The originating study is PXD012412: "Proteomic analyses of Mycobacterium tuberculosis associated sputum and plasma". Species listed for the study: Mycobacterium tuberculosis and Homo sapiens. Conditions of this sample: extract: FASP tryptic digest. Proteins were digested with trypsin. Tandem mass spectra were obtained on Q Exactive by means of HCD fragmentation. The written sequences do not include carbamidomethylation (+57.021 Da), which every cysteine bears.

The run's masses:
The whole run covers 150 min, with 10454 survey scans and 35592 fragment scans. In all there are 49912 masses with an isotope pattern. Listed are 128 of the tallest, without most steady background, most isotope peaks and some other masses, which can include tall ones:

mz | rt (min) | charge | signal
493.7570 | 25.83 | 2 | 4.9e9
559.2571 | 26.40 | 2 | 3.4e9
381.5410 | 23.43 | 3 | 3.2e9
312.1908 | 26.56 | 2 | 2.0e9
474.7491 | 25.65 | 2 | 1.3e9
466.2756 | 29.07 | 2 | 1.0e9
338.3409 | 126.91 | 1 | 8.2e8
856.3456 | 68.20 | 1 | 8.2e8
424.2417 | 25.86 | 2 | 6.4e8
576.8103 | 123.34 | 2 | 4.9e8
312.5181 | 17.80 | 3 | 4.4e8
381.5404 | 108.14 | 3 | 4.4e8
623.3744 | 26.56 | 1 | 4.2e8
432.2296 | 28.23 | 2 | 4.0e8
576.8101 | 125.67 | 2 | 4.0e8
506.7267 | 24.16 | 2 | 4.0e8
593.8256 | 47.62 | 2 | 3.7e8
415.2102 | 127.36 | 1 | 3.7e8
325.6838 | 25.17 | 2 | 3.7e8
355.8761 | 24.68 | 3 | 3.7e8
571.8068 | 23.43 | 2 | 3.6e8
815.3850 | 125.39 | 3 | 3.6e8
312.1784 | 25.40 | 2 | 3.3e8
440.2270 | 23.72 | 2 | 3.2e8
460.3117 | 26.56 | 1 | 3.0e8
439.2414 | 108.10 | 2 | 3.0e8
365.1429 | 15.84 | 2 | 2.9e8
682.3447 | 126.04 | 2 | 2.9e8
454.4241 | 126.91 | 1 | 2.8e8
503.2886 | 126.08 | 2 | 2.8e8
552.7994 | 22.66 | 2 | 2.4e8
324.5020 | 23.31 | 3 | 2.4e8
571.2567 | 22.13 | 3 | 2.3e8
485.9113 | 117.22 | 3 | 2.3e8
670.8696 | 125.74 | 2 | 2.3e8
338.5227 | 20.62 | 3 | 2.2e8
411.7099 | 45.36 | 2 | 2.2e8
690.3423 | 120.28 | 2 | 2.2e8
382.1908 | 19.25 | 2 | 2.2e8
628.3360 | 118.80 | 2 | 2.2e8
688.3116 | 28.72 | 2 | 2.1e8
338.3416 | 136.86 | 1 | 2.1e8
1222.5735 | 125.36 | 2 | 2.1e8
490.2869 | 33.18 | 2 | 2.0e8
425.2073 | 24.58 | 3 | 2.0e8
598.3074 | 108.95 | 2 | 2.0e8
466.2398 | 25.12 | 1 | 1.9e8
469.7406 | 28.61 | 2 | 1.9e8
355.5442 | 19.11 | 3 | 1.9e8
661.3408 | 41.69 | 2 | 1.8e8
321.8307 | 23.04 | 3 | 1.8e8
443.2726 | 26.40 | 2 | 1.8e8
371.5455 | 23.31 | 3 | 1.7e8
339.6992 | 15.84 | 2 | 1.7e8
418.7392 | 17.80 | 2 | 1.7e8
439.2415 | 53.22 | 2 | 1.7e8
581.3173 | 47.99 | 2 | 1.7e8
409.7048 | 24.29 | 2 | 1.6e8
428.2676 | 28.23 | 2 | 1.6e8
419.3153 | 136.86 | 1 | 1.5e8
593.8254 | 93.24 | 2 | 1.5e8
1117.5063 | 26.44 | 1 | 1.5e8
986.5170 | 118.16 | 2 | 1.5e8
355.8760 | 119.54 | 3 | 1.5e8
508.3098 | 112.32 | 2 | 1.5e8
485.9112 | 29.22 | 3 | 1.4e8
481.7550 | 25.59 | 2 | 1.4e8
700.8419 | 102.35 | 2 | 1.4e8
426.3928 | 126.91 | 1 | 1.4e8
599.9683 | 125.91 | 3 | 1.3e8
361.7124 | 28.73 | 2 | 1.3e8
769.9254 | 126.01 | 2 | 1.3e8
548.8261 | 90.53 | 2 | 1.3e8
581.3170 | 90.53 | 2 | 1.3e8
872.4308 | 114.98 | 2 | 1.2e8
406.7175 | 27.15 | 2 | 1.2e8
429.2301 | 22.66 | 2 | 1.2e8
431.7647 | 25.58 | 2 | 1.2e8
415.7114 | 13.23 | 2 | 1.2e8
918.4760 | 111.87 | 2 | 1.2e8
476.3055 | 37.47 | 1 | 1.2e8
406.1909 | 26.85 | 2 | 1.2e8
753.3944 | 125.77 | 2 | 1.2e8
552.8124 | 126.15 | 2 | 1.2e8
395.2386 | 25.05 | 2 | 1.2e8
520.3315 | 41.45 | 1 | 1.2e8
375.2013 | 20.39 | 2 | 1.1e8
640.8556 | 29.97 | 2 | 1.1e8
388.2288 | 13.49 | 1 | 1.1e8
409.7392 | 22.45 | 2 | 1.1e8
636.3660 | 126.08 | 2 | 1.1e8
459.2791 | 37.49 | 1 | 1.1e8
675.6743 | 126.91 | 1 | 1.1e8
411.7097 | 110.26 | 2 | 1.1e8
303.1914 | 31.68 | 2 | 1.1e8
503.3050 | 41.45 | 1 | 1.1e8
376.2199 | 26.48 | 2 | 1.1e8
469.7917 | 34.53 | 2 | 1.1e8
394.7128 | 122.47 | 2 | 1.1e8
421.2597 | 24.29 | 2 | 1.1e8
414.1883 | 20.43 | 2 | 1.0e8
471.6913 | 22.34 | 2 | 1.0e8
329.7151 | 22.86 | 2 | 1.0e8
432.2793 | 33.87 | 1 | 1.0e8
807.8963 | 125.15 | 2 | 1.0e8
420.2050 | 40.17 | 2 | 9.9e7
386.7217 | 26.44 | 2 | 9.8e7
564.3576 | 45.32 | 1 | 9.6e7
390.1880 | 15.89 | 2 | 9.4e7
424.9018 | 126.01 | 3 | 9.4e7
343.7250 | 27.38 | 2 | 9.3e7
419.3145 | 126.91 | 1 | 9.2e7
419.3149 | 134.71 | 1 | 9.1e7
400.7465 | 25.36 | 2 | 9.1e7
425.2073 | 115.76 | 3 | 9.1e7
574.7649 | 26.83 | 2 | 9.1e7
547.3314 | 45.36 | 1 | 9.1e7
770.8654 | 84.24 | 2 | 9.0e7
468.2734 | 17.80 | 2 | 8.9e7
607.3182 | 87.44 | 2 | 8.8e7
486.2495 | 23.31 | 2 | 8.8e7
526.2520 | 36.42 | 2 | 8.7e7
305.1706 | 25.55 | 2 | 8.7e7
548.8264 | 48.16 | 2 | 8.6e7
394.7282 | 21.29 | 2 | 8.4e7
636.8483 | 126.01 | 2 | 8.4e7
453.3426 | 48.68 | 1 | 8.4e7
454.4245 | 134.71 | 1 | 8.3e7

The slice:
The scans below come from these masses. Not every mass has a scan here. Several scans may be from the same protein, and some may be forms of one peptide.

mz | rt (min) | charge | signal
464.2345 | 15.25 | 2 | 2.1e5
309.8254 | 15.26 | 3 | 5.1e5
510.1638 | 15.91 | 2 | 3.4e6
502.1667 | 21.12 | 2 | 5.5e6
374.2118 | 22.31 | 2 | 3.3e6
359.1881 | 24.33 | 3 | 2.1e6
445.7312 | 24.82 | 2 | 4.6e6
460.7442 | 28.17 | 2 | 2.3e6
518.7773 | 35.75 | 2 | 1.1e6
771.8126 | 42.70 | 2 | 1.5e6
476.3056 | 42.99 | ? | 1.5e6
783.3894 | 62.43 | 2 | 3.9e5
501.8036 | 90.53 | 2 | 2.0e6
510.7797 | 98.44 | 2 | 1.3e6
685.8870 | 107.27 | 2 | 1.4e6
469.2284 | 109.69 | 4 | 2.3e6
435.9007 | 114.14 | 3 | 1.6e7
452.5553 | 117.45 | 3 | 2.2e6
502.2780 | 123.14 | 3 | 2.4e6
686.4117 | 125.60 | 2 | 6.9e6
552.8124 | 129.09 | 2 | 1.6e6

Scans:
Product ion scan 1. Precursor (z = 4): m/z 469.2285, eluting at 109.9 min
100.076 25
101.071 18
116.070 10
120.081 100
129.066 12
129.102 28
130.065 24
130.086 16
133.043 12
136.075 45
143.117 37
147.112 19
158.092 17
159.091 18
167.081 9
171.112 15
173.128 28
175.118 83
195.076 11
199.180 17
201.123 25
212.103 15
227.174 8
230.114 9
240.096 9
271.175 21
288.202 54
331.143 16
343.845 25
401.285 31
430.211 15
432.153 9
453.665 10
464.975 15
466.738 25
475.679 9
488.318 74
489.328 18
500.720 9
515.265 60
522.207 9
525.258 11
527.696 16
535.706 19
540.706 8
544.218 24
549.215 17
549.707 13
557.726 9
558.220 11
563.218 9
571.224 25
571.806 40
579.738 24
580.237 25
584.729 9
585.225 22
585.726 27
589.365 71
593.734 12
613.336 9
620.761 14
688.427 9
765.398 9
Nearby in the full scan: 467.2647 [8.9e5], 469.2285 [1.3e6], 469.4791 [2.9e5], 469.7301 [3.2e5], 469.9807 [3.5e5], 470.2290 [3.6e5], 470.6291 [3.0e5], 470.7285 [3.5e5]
Potential peptides: not identified

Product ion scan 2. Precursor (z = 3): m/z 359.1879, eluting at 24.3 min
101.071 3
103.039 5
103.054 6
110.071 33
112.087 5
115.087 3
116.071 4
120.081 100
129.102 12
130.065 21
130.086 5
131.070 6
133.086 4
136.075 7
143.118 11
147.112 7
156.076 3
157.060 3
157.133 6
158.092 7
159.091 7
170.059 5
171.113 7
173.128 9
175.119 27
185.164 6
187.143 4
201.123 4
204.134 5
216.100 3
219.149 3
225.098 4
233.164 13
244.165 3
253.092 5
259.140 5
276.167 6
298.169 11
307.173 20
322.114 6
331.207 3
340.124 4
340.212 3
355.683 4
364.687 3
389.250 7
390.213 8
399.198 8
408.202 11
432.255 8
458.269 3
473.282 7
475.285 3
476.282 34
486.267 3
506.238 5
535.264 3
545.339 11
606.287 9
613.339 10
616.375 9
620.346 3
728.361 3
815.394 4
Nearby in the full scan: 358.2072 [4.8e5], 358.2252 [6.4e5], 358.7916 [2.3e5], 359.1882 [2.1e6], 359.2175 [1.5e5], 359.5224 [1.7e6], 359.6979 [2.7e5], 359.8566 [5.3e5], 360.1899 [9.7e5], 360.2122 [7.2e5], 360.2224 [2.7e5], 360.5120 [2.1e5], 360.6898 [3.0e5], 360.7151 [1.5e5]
Potential peptides:
* FISDHSITR, confident
Protein: Scavenger receptor cysteine-rich domain-containing protein DMBT1 (DMBT1, Q9UGM3)
Matched peaks:
  120.08 immonium F
  476.28 y4
  110.07 immonium H
  175.12 y1
  307.17 y5^2
  233.16 a2
  408.20 y7^2
  298.17 y5-H2O^2
  613.34 y5
  173.13 int(IS-CO)
  399.20 y7-H2O^2
  389.25 y3
  158.09 y1-NH3
  322.11 int(SDH-H2O)
  276.17 y2
  259.14 y2-NH3
  253.09 int(DH)
  112.09 immonium R-NH3
  340.12 int(SDH)
  815.39 y7
  201.12 int(IS)
  355.68 y6-H2O^2
  225.10 int(HS)
  364.69 y6^2
  458.27 y4-H2O
  728.36 y6

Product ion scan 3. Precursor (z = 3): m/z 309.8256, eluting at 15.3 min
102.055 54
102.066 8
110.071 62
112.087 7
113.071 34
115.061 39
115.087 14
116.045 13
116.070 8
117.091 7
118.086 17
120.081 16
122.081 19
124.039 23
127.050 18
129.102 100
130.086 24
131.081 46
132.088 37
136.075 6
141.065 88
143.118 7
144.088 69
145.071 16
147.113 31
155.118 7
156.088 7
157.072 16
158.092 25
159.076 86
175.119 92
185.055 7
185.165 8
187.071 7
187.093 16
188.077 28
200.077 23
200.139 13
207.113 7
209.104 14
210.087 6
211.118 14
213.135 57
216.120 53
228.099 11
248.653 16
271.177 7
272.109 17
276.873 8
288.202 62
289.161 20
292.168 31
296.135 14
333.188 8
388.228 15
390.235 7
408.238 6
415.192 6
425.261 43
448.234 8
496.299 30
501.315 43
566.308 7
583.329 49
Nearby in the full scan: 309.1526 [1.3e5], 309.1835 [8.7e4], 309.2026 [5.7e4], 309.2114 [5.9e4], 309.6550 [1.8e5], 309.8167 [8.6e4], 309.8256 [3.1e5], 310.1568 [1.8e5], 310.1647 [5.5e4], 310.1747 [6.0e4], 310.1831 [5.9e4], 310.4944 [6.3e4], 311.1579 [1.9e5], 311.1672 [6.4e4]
Potential peptides:
* GEGTSAHLR, confident
Protein: ADP-ribosyl cyclase/cyclic ADP-ribose hydrolase 2 (BST1, Q10588)
Matched peaks:
  175.12 y1
  159.08 a2
  288.20 y2
  110.07 immonium H
  213.14 y3^2
  102.06 immonium E
  583.33 y5
  425.26 y3
  292.17 y5^2
  496.30 y4
  158.09 y1-NH3
  248.65 y4^2
  296.14 int(SAH)
  112.09 immonium R-NH3
  187.07 b2
  271.18 y2-NH3
  566.31 y5-NH3
  408.24 y3-NH3

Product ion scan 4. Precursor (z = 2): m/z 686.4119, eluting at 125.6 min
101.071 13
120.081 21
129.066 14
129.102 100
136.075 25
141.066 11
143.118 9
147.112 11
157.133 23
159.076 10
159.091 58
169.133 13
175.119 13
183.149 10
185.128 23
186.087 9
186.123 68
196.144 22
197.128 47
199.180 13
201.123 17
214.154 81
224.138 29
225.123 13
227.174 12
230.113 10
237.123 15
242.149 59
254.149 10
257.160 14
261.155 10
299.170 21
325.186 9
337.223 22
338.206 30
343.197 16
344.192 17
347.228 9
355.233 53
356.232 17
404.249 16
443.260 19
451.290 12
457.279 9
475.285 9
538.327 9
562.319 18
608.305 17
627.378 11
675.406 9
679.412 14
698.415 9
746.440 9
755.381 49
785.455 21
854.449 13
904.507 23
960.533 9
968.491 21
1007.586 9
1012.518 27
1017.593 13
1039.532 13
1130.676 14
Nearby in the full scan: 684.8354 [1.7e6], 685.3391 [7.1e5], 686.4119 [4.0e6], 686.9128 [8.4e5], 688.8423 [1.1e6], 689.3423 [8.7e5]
Potential peptides:
* QLLTKELANTIK, probable
Protein: Protein S100-A12 (S100A12, P80511)
Matched peaks:
  129.10 y1-H2O
  214.15 a2
  242.15 b2
  355.23 b3
  338.21 b3-NH3
  224.14 b2-H2O
  337.22 b3-H2O
  299.17 int(LAN)
  1130.68 y10
  1017.59 y9
  225.12 b2-NH3
  101.07 a1
  147.11 y1
  475.29 y4
  457.28 y4-H2O

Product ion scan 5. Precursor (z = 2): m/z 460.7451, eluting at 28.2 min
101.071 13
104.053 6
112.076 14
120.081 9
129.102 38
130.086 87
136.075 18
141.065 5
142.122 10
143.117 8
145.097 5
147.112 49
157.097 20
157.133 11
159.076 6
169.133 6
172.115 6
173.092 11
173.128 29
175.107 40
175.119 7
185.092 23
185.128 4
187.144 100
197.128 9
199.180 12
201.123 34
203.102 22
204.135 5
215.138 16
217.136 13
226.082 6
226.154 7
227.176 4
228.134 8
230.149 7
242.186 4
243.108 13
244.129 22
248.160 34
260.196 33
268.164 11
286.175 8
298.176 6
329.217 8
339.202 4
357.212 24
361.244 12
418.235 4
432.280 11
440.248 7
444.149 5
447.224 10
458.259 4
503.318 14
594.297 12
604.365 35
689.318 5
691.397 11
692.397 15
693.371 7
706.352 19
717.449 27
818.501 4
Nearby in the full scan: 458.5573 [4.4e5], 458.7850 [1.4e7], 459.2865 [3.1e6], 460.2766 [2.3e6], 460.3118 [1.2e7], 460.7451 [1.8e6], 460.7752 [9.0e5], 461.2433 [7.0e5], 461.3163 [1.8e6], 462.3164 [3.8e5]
Potential peptides: no reliable match

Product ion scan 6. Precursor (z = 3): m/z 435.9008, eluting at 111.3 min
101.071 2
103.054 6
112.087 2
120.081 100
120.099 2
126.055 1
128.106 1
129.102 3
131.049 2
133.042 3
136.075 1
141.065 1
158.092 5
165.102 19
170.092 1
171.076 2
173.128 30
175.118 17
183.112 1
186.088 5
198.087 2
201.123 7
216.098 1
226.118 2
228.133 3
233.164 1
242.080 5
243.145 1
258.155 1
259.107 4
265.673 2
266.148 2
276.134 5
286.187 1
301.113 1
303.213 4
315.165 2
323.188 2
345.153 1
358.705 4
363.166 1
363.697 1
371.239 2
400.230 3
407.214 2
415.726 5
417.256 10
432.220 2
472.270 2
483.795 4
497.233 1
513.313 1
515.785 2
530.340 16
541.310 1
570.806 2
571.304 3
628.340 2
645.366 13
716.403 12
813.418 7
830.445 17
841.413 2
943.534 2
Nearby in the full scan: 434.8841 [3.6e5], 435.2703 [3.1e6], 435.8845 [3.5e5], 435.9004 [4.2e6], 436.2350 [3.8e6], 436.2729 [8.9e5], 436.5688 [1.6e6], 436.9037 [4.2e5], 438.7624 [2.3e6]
Potential peptides:
* FQSLNADINKR, confident
Protein: Leukocyte elastase inhibitor (SERPINB1, P30740)
Matched peaks:
  120.08 immonium F
  173.13 int(SL-CO)
  175.12 y1
  830.45 y7
  530.34 y4
  645.37 y5
  716.40 y6
  417.26 y3
  201.12 int(SL)
  813.42 y7-NH3
  276.13 b2
  415.73 y7^2
  158.09 y1-NH3
  186.09 int(NA)
  259.11 b2-NH3
  358.71 y6^2
  303.21 y2
  400.23 y3-NH3
  571.30 y10-NH3^2
  228.13 int(LN)
  198.09 int(QS-H2O)
  515.79 y9^2
  407.21 y7-NH3^2
  265.67 y4^2
  101.07 immonium Q
  323.19 y5^2
  112.09 immonium R-NH3
  472.27 y8^2
  943.53 y8
  628.34 y5-NH3
  570.81 y10-H2O^2
  315.17 int(SLN)
  363.17 b3
  183.11 int(SL-H2O)
  301.11 int(NAD)
  286.19 y2-NH3
  513.31 y4-NH3
  216.10 int(QS)
  243.15 int(NK)
  345.15 b3-H2O

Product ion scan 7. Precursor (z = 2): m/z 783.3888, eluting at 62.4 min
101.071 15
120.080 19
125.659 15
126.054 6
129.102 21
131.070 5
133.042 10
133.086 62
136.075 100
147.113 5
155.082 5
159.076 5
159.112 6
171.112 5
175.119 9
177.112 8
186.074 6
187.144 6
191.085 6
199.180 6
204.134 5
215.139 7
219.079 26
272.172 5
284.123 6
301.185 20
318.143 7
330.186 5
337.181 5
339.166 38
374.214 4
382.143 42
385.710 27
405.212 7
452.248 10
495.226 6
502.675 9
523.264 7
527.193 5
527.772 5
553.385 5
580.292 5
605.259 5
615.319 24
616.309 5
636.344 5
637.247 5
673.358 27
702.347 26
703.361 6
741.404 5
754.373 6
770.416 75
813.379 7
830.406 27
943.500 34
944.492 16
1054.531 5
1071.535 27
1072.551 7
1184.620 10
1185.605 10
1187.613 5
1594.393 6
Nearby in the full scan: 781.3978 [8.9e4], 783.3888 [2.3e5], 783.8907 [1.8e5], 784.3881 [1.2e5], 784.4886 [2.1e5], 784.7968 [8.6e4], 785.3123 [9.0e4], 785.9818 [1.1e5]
Potential peptides:
* M(+15.99)AYLQIQSPAGQSR, confident
Protein: Cathepsin G (CTSG, P08311)
Matched peaks:
  136.08 immonium Y
  382.14 b3
  943.50 y9
  1071.54 y10
  830.41 y8
  219.08 b2
  702.35 y7
  615.32 y6
  101.07 immonium Q
  1184.62 y11
  175.12 y1
  813.38 y8-NH3
  318.14 b3-CH4SO
  405.21 int(YLQ)
  191.09 a2
  495.23 b4
  1054.53 y10-NH3
  527.77 y10-NH3^2
  155.08 b2-CH4SO

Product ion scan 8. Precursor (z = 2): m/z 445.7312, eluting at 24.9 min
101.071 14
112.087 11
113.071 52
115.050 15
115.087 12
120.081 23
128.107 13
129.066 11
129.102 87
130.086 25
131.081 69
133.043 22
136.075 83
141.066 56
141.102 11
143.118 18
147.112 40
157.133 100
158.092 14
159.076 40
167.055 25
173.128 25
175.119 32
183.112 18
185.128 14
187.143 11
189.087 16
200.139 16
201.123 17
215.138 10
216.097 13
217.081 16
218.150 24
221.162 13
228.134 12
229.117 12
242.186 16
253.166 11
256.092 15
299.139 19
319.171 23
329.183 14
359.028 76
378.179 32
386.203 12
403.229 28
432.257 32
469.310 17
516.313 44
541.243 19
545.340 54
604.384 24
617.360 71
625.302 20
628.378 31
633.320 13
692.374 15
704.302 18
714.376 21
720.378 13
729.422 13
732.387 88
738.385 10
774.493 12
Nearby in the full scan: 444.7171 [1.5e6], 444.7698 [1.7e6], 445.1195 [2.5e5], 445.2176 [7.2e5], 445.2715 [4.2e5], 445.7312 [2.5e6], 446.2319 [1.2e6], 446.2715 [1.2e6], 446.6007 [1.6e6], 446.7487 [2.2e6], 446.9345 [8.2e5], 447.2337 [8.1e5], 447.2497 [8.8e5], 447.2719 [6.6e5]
Potential peptides:
* GTDTLREV, confident
Protein: Cathepsin G (CTSG, P08311)
Matched peaks:
  732.39 y6
  617.36 y5
  131.08 a2
  141.07 b2-H2O
  516.31 y4
  159.08 b2
  403.23 y3
  714.38 y6-H2O
  256.09 b3-H2O
  386.20 y3-NH3
  229.12 y2-H2O
  112.09 immonium R-NH3

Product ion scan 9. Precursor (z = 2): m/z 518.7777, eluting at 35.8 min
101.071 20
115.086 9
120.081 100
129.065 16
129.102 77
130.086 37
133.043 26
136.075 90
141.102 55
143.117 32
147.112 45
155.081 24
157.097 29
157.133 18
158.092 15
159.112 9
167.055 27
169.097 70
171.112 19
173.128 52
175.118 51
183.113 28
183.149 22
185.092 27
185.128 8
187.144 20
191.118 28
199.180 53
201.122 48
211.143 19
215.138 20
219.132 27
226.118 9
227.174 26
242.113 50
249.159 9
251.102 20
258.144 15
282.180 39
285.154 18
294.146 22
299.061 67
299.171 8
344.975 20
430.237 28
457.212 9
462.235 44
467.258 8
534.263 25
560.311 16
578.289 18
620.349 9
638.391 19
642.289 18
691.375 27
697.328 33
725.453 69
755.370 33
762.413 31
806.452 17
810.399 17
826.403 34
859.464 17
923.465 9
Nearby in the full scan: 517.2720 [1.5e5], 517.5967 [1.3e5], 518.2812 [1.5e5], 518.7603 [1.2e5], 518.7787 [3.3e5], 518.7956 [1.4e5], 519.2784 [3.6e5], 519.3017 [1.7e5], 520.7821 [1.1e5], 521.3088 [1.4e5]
Potential peptides:
* IPALNAYM(+15.99)K, confident
Protein: Neutrophil cytosol factor 4 (NCF4, Q15080)
Matched peaks:
  136.08 immonium Y
  129.10 y1-H2O
  147.11 y1
  462.24 y8^2
  282.18 b3
  130.09 y1-NH3
  826.40 y7
  755.37 y6
  762.41 y7-CH4SO
  430.24 y8-CH4SO^2
  691.38 y6-CH4SO
  294.15 y2
  183.15 a2
  211.14 b2
  578.29 y5-CH4SO
  642.29 y5
  859.46 y8-CH4SO
  457.21 y3
  923.47 y8
  467.26 int(PALNA)
  299.17 int(ALN)

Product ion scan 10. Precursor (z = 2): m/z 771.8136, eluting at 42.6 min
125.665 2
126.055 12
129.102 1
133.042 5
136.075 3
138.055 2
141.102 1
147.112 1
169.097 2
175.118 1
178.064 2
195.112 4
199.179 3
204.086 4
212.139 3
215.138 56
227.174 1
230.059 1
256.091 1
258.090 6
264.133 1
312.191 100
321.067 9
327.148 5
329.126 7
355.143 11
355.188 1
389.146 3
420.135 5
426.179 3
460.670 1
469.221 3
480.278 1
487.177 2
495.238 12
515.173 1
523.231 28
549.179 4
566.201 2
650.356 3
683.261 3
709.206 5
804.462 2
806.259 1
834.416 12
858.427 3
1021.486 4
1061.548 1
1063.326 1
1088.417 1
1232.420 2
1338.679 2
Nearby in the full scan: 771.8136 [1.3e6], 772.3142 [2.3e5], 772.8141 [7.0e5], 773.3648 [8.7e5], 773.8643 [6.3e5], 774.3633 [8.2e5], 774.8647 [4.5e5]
Potential peptides:
* CCVECPPCPAPPV, confident
Protein: Immunoglobulin heavy constant gamma 2 (IGHG2, P01859)
Matched peaks:
  312.19 y3
  215.14 y2
  523.23 int(PPCPA)
  834.42 y8
  355.14 int(CPP)
  321.07 b2
  329.13 int(CPA)
  258.09 int(CP)
  420.14 b3
  709.21 b5
  133.04 a1
  195.11 int(PP)
  549.18 b4
  389.15 int(CVE)
  426.18 int(PCPA)
  169.10 int(PA)
  141.10 int(PA-CO)
  515.17 int(CPPC)
  480.28 y5
  806.26 b6

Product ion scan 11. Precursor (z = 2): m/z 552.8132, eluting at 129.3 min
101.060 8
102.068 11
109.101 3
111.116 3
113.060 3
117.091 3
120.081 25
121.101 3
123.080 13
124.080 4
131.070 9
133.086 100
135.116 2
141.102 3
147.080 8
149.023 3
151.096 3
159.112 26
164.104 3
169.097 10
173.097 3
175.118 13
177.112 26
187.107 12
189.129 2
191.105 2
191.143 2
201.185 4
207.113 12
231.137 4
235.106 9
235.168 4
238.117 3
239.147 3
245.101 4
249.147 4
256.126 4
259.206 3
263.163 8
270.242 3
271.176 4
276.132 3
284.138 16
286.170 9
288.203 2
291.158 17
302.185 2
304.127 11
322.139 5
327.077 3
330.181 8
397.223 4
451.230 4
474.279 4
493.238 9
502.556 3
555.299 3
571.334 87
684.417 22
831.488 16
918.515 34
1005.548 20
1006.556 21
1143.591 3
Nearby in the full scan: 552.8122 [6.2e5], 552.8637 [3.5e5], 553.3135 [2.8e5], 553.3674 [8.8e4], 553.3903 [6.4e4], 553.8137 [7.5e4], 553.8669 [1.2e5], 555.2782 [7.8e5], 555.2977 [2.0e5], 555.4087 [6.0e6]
Potential peptides:
* VSSFLPWIR, confident
Protein: Cathepsin G (CTSG, P08311)
Matched peaks:
  571.33 y4
  918.52 y7
  159.11 a2
  120.08 immonium F
  684.42 y5
  1006.56 y8+i
  1005.55 y8
  831.49 y6
  284.14 int(PW)
  175.12 y1
  207.11 int(SF-CO)
  187.11 b2
  304.13 int(SSF-H2O)
  169.10 b2-H2O
  235.11 int(SF)
  286.17 y4^2
  322.14 int(SSF)
  256.13 b3-H2O
  397.22 int(LPW)
  474.28 y3
  271.18 y2-NH3
  288.20 y2

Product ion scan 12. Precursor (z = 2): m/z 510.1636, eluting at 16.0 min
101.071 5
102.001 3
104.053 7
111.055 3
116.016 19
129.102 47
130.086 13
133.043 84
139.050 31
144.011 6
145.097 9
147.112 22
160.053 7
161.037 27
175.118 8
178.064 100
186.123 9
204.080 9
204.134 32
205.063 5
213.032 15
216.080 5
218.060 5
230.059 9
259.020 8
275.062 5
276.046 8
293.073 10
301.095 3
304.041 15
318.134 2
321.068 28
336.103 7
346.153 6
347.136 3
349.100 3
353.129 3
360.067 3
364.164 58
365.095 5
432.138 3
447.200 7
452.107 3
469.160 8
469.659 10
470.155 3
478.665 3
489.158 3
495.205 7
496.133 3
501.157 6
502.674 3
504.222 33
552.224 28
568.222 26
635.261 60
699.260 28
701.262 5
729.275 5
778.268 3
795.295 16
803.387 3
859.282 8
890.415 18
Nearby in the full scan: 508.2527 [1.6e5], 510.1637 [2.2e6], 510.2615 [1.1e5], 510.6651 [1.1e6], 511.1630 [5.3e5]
Potential peptides:
* CCM(+15.99)GMCGK, probable
* CCMGM(+15.99)CGK, unlikely
Too few site-determining ions to place the modification firmly.
Protein: Antileukoproteinase (SLPI, P03973)
Matched peaks (first sequence):
  133.04 a1
  635.26 y6-CH4SO
  364.16 y3
  129.10 y1-H2O
  204.13 y2
  552.22 y5
  699.26 y6
  321.07 b2
  147.11 y1
  795.30 y7-CH4SO
  130.09 y1-NH3
  293.07 a2
  186.12 y2-H2O
  859.28 y7
  104.05 immonium M
  336.10 int(M(+15.99)GM)
  495.21 y4
  346.15 y3-H2O
  501.16 p-H2O^2
  365.10 int(CM(+15.99)G)
  347.14 y3-NH3
  349.10 int(GMC)
  496.13 int(CM(+15.99)GM)

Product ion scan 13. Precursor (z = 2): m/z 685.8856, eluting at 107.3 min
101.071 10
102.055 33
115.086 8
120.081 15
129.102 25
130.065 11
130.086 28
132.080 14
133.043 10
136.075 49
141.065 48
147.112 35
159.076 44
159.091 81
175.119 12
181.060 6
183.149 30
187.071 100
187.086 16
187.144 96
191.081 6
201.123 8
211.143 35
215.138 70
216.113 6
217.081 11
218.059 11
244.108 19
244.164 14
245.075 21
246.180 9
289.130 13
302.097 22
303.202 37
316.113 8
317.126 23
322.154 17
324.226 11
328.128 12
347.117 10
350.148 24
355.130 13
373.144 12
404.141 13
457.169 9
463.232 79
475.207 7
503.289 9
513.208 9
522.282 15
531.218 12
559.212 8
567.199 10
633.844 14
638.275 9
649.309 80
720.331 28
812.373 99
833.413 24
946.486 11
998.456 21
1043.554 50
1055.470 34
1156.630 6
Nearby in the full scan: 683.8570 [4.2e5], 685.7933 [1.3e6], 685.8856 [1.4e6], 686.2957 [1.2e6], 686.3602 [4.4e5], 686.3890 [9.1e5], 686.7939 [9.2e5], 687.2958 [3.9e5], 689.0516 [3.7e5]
Potential peptides:
* TIIPLISQCTPK, confident
Protein: Malate dehydrogenase, mitochondrial (MDH2, P40926)
Matched peaks:
  187.14 a2
  215.14 b2
  1043.55 y9
  147.11 y1
  720.33 y6
  130.09 y1-NH3
  129.10 y1-H2O
  833.41 y7
  522.28 y9^2
  244.16 y2
  324.23 int(IIP)
  101.07 immonium Q
  133.04 immonium C(cam)
  1156.63 y10
Probable co-eluting peptide: ADEGWYWCGVK (2+, m/z 685.79): b2 187.07, y2 246.18, y3 303.20, b3 316.11, y4 463.23, b5 559.21, y5 649.31, y6 812.37, y7 998.46, y8 1055.47

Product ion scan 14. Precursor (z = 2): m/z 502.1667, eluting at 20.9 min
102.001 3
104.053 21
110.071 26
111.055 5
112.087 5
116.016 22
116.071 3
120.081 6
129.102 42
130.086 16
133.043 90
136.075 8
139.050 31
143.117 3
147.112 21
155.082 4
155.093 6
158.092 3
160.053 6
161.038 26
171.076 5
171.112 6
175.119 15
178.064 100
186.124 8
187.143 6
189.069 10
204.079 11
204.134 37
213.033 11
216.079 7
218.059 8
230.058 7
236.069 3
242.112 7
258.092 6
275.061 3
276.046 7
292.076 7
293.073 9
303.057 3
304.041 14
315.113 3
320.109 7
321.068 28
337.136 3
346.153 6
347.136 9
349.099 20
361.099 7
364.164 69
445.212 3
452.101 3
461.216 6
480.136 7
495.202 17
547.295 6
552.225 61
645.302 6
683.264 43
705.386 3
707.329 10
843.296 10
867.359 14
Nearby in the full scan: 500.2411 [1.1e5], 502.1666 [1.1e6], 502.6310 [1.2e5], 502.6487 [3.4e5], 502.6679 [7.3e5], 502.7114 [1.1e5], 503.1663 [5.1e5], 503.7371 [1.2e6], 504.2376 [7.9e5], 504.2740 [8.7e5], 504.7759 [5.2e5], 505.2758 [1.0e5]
Against scan 12, the neutral mass is about 15.99 Da lighter. Recurring here: scan 12's b2, y1, y2, y3, y4 and y5. Shifted by that mass: scan 12's y6 to 683.26, y7 to 843.30.
Potential peptides:
* CCMGMCGK, confident
Protein: Antileukoproteinase (SLPI, P03973)
Matched peaks:
  133.04 a1
  364.16 y3
  552.23 y5
  683.26 y6
  129.10 y1-H2O
  204.13 y2
  321.07 b2
  147.11 y1
  104.05 immonium M
  349.10 int(CMG)
  495.20 y4
  130.09 y1-NH3
  843.30 y7
  189.07 int(MG)
  347.14 y3-NH3
  293.07 a2
  186.12 y2-H2O
  218.06 int(CG)
  480.14 int(CMGM)
  320.11 int(MGM)
  292.08 int(CM)
  346.15 y3-H2O
  303.06 b2-H2O

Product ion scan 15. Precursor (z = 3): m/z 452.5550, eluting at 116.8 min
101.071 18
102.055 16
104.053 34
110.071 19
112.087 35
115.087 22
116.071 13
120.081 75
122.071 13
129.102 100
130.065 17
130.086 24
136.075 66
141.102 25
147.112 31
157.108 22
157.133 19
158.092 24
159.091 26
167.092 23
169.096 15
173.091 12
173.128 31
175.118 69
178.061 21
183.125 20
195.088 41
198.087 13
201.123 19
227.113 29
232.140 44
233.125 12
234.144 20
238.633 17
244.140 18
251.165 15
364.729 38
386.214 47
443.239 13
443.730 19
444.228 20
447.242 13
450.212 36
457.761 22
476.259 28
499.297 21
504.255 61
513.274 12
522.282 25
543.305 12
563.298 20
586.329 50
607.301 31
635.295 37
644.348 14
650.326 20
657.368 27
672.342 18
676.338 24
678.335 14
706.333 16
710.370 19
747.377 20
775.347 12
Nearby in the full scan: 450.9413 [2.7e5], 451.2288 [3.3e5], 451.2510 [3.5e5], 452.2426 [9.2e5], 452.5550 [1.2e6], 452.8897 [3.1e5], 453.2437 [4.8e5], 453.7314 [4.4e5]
Potential peptides:
* SRPYMASLQM(+15.99)R, confident
Protein: Myeloblastin (PRTN3, P24158)
Matched peaks:
  175.12 y1
  136.08 immonium Y
  504.26 b4
  586.33 y5-CH4SO
  386.21 y3-CH4SO
  635.30 b5
  450.21 y3
  112.09 immonium R-NH3
  104.05 immonium M
  607.30 a5
  227.11 b2-NH3
  476.26 a4
  657.37 y6-CH4SO
  158.09 y1-NH3
  157.11 y1-H2O
  499.30 y4-CH4SO
  563.30 y4
  650.33 y5
  244.14 b2
  101.07 immonium Q
  706.33 b6
  678.34 p^2
  775.35 b7-H2O

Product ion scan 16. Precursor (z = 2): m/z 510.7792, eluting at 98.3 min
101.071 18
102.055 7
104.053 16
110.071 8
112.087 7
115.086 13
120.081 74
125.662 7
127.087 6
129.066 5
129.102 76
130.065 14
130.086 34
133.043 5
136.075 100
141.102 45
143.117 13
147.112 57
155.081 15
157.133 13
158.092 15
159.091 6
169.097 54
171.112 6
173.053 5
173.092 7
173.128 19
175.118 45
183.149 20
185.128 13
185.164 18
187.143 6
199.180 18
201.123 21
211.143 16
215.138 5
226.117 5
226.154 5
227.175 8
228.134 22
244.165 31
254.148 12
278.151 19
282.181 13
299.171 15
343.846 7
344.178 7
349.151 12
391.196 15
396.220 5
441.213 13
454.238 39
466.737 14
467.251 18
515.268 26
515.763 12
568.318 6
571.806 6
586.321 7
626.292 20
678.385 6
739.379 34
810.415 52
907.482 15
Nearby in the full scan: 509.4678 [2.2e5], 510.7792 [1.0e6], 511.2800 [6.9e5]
Compared with scan 9, the neutral mass is about 16.00 Da lighter. Recurring here: scan 9's b2, b3 and y1. Shifted by that mass: scan 9's y2 to 278.15, y3 to 441.21, y5 to 626.29, y6 to 739.38, y7 to 810.42.
Potential peptides:
* IPALNAYMK, confident
Protein: Neutrophil cytosol factor 4 (NCF4, Q15080)
Matched peaks:
  136.08 immonium Y
  129.10 y1-H2O
  147.11 y1
  810.42 y7
  454.24 y8^2
  739.38 y6
  130.09 y1-NH3
  183.15 a2
  626.29 y5
  278.15 y2
  104.05 immonium M
  211.14 b2
  299.17 int(ALN)
  282.18 b3
  441.21 y3
  349.15 int(NAY)
  396.22 int(PALN)

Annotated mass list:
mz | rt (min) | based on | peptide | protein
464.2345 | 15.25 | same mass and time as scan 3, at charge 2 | GEGTSAHLR | BST1
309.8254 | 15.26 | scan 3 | GEGTSAHLR | BST1
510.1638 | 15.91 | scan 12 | CCM(+15.99)GMCGK (site uncertain) | SLPI
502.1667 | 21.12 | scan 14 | CCMGMCGK | SLPI
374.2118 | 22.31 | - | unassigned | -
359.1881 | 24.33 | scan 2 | FISDHSITR | DMBT1
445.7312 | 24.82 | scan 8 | GTDTLREV | CTSG
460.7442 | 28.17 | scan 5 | unassigned | -
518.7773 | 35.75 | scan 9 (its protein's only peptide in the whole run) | IPALNAYM(+15.99)K | NCF4 (rests on one peptide)
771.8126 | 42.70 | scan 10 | CCVECPPCPAPPV | IGHG2
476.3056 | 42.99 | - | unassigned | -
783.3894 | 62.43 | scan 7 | M(+15.99)AYLQIQSPAGQSR | CTSG
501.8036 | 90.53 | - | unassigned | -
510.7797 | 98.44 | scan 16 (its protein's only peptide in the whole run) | IPALNAYMK | NCF4 (rests on one peptide)
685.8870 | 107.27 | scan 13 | TIIPLISQCTPK | MDH2
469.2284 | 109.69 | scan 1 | unassigned | -
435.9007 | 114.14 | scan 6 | FQSLNADINKR | SERPINB1
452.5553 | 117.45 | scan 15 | SRPYMASLQM(+15.99)R | PRTN3
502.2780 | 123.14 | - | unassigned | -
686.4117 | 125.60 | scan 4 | QLLTKELANTIK | S100A12
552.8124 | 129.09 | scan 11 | VSSFLPWIR | CTSG

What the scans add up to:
- Scans 7, 8 and 11: 3 peptides of Cathepsin G (CTSG, P08311). These scans cover residues 35-48, 155-162 and 231-239 of its 255 residues.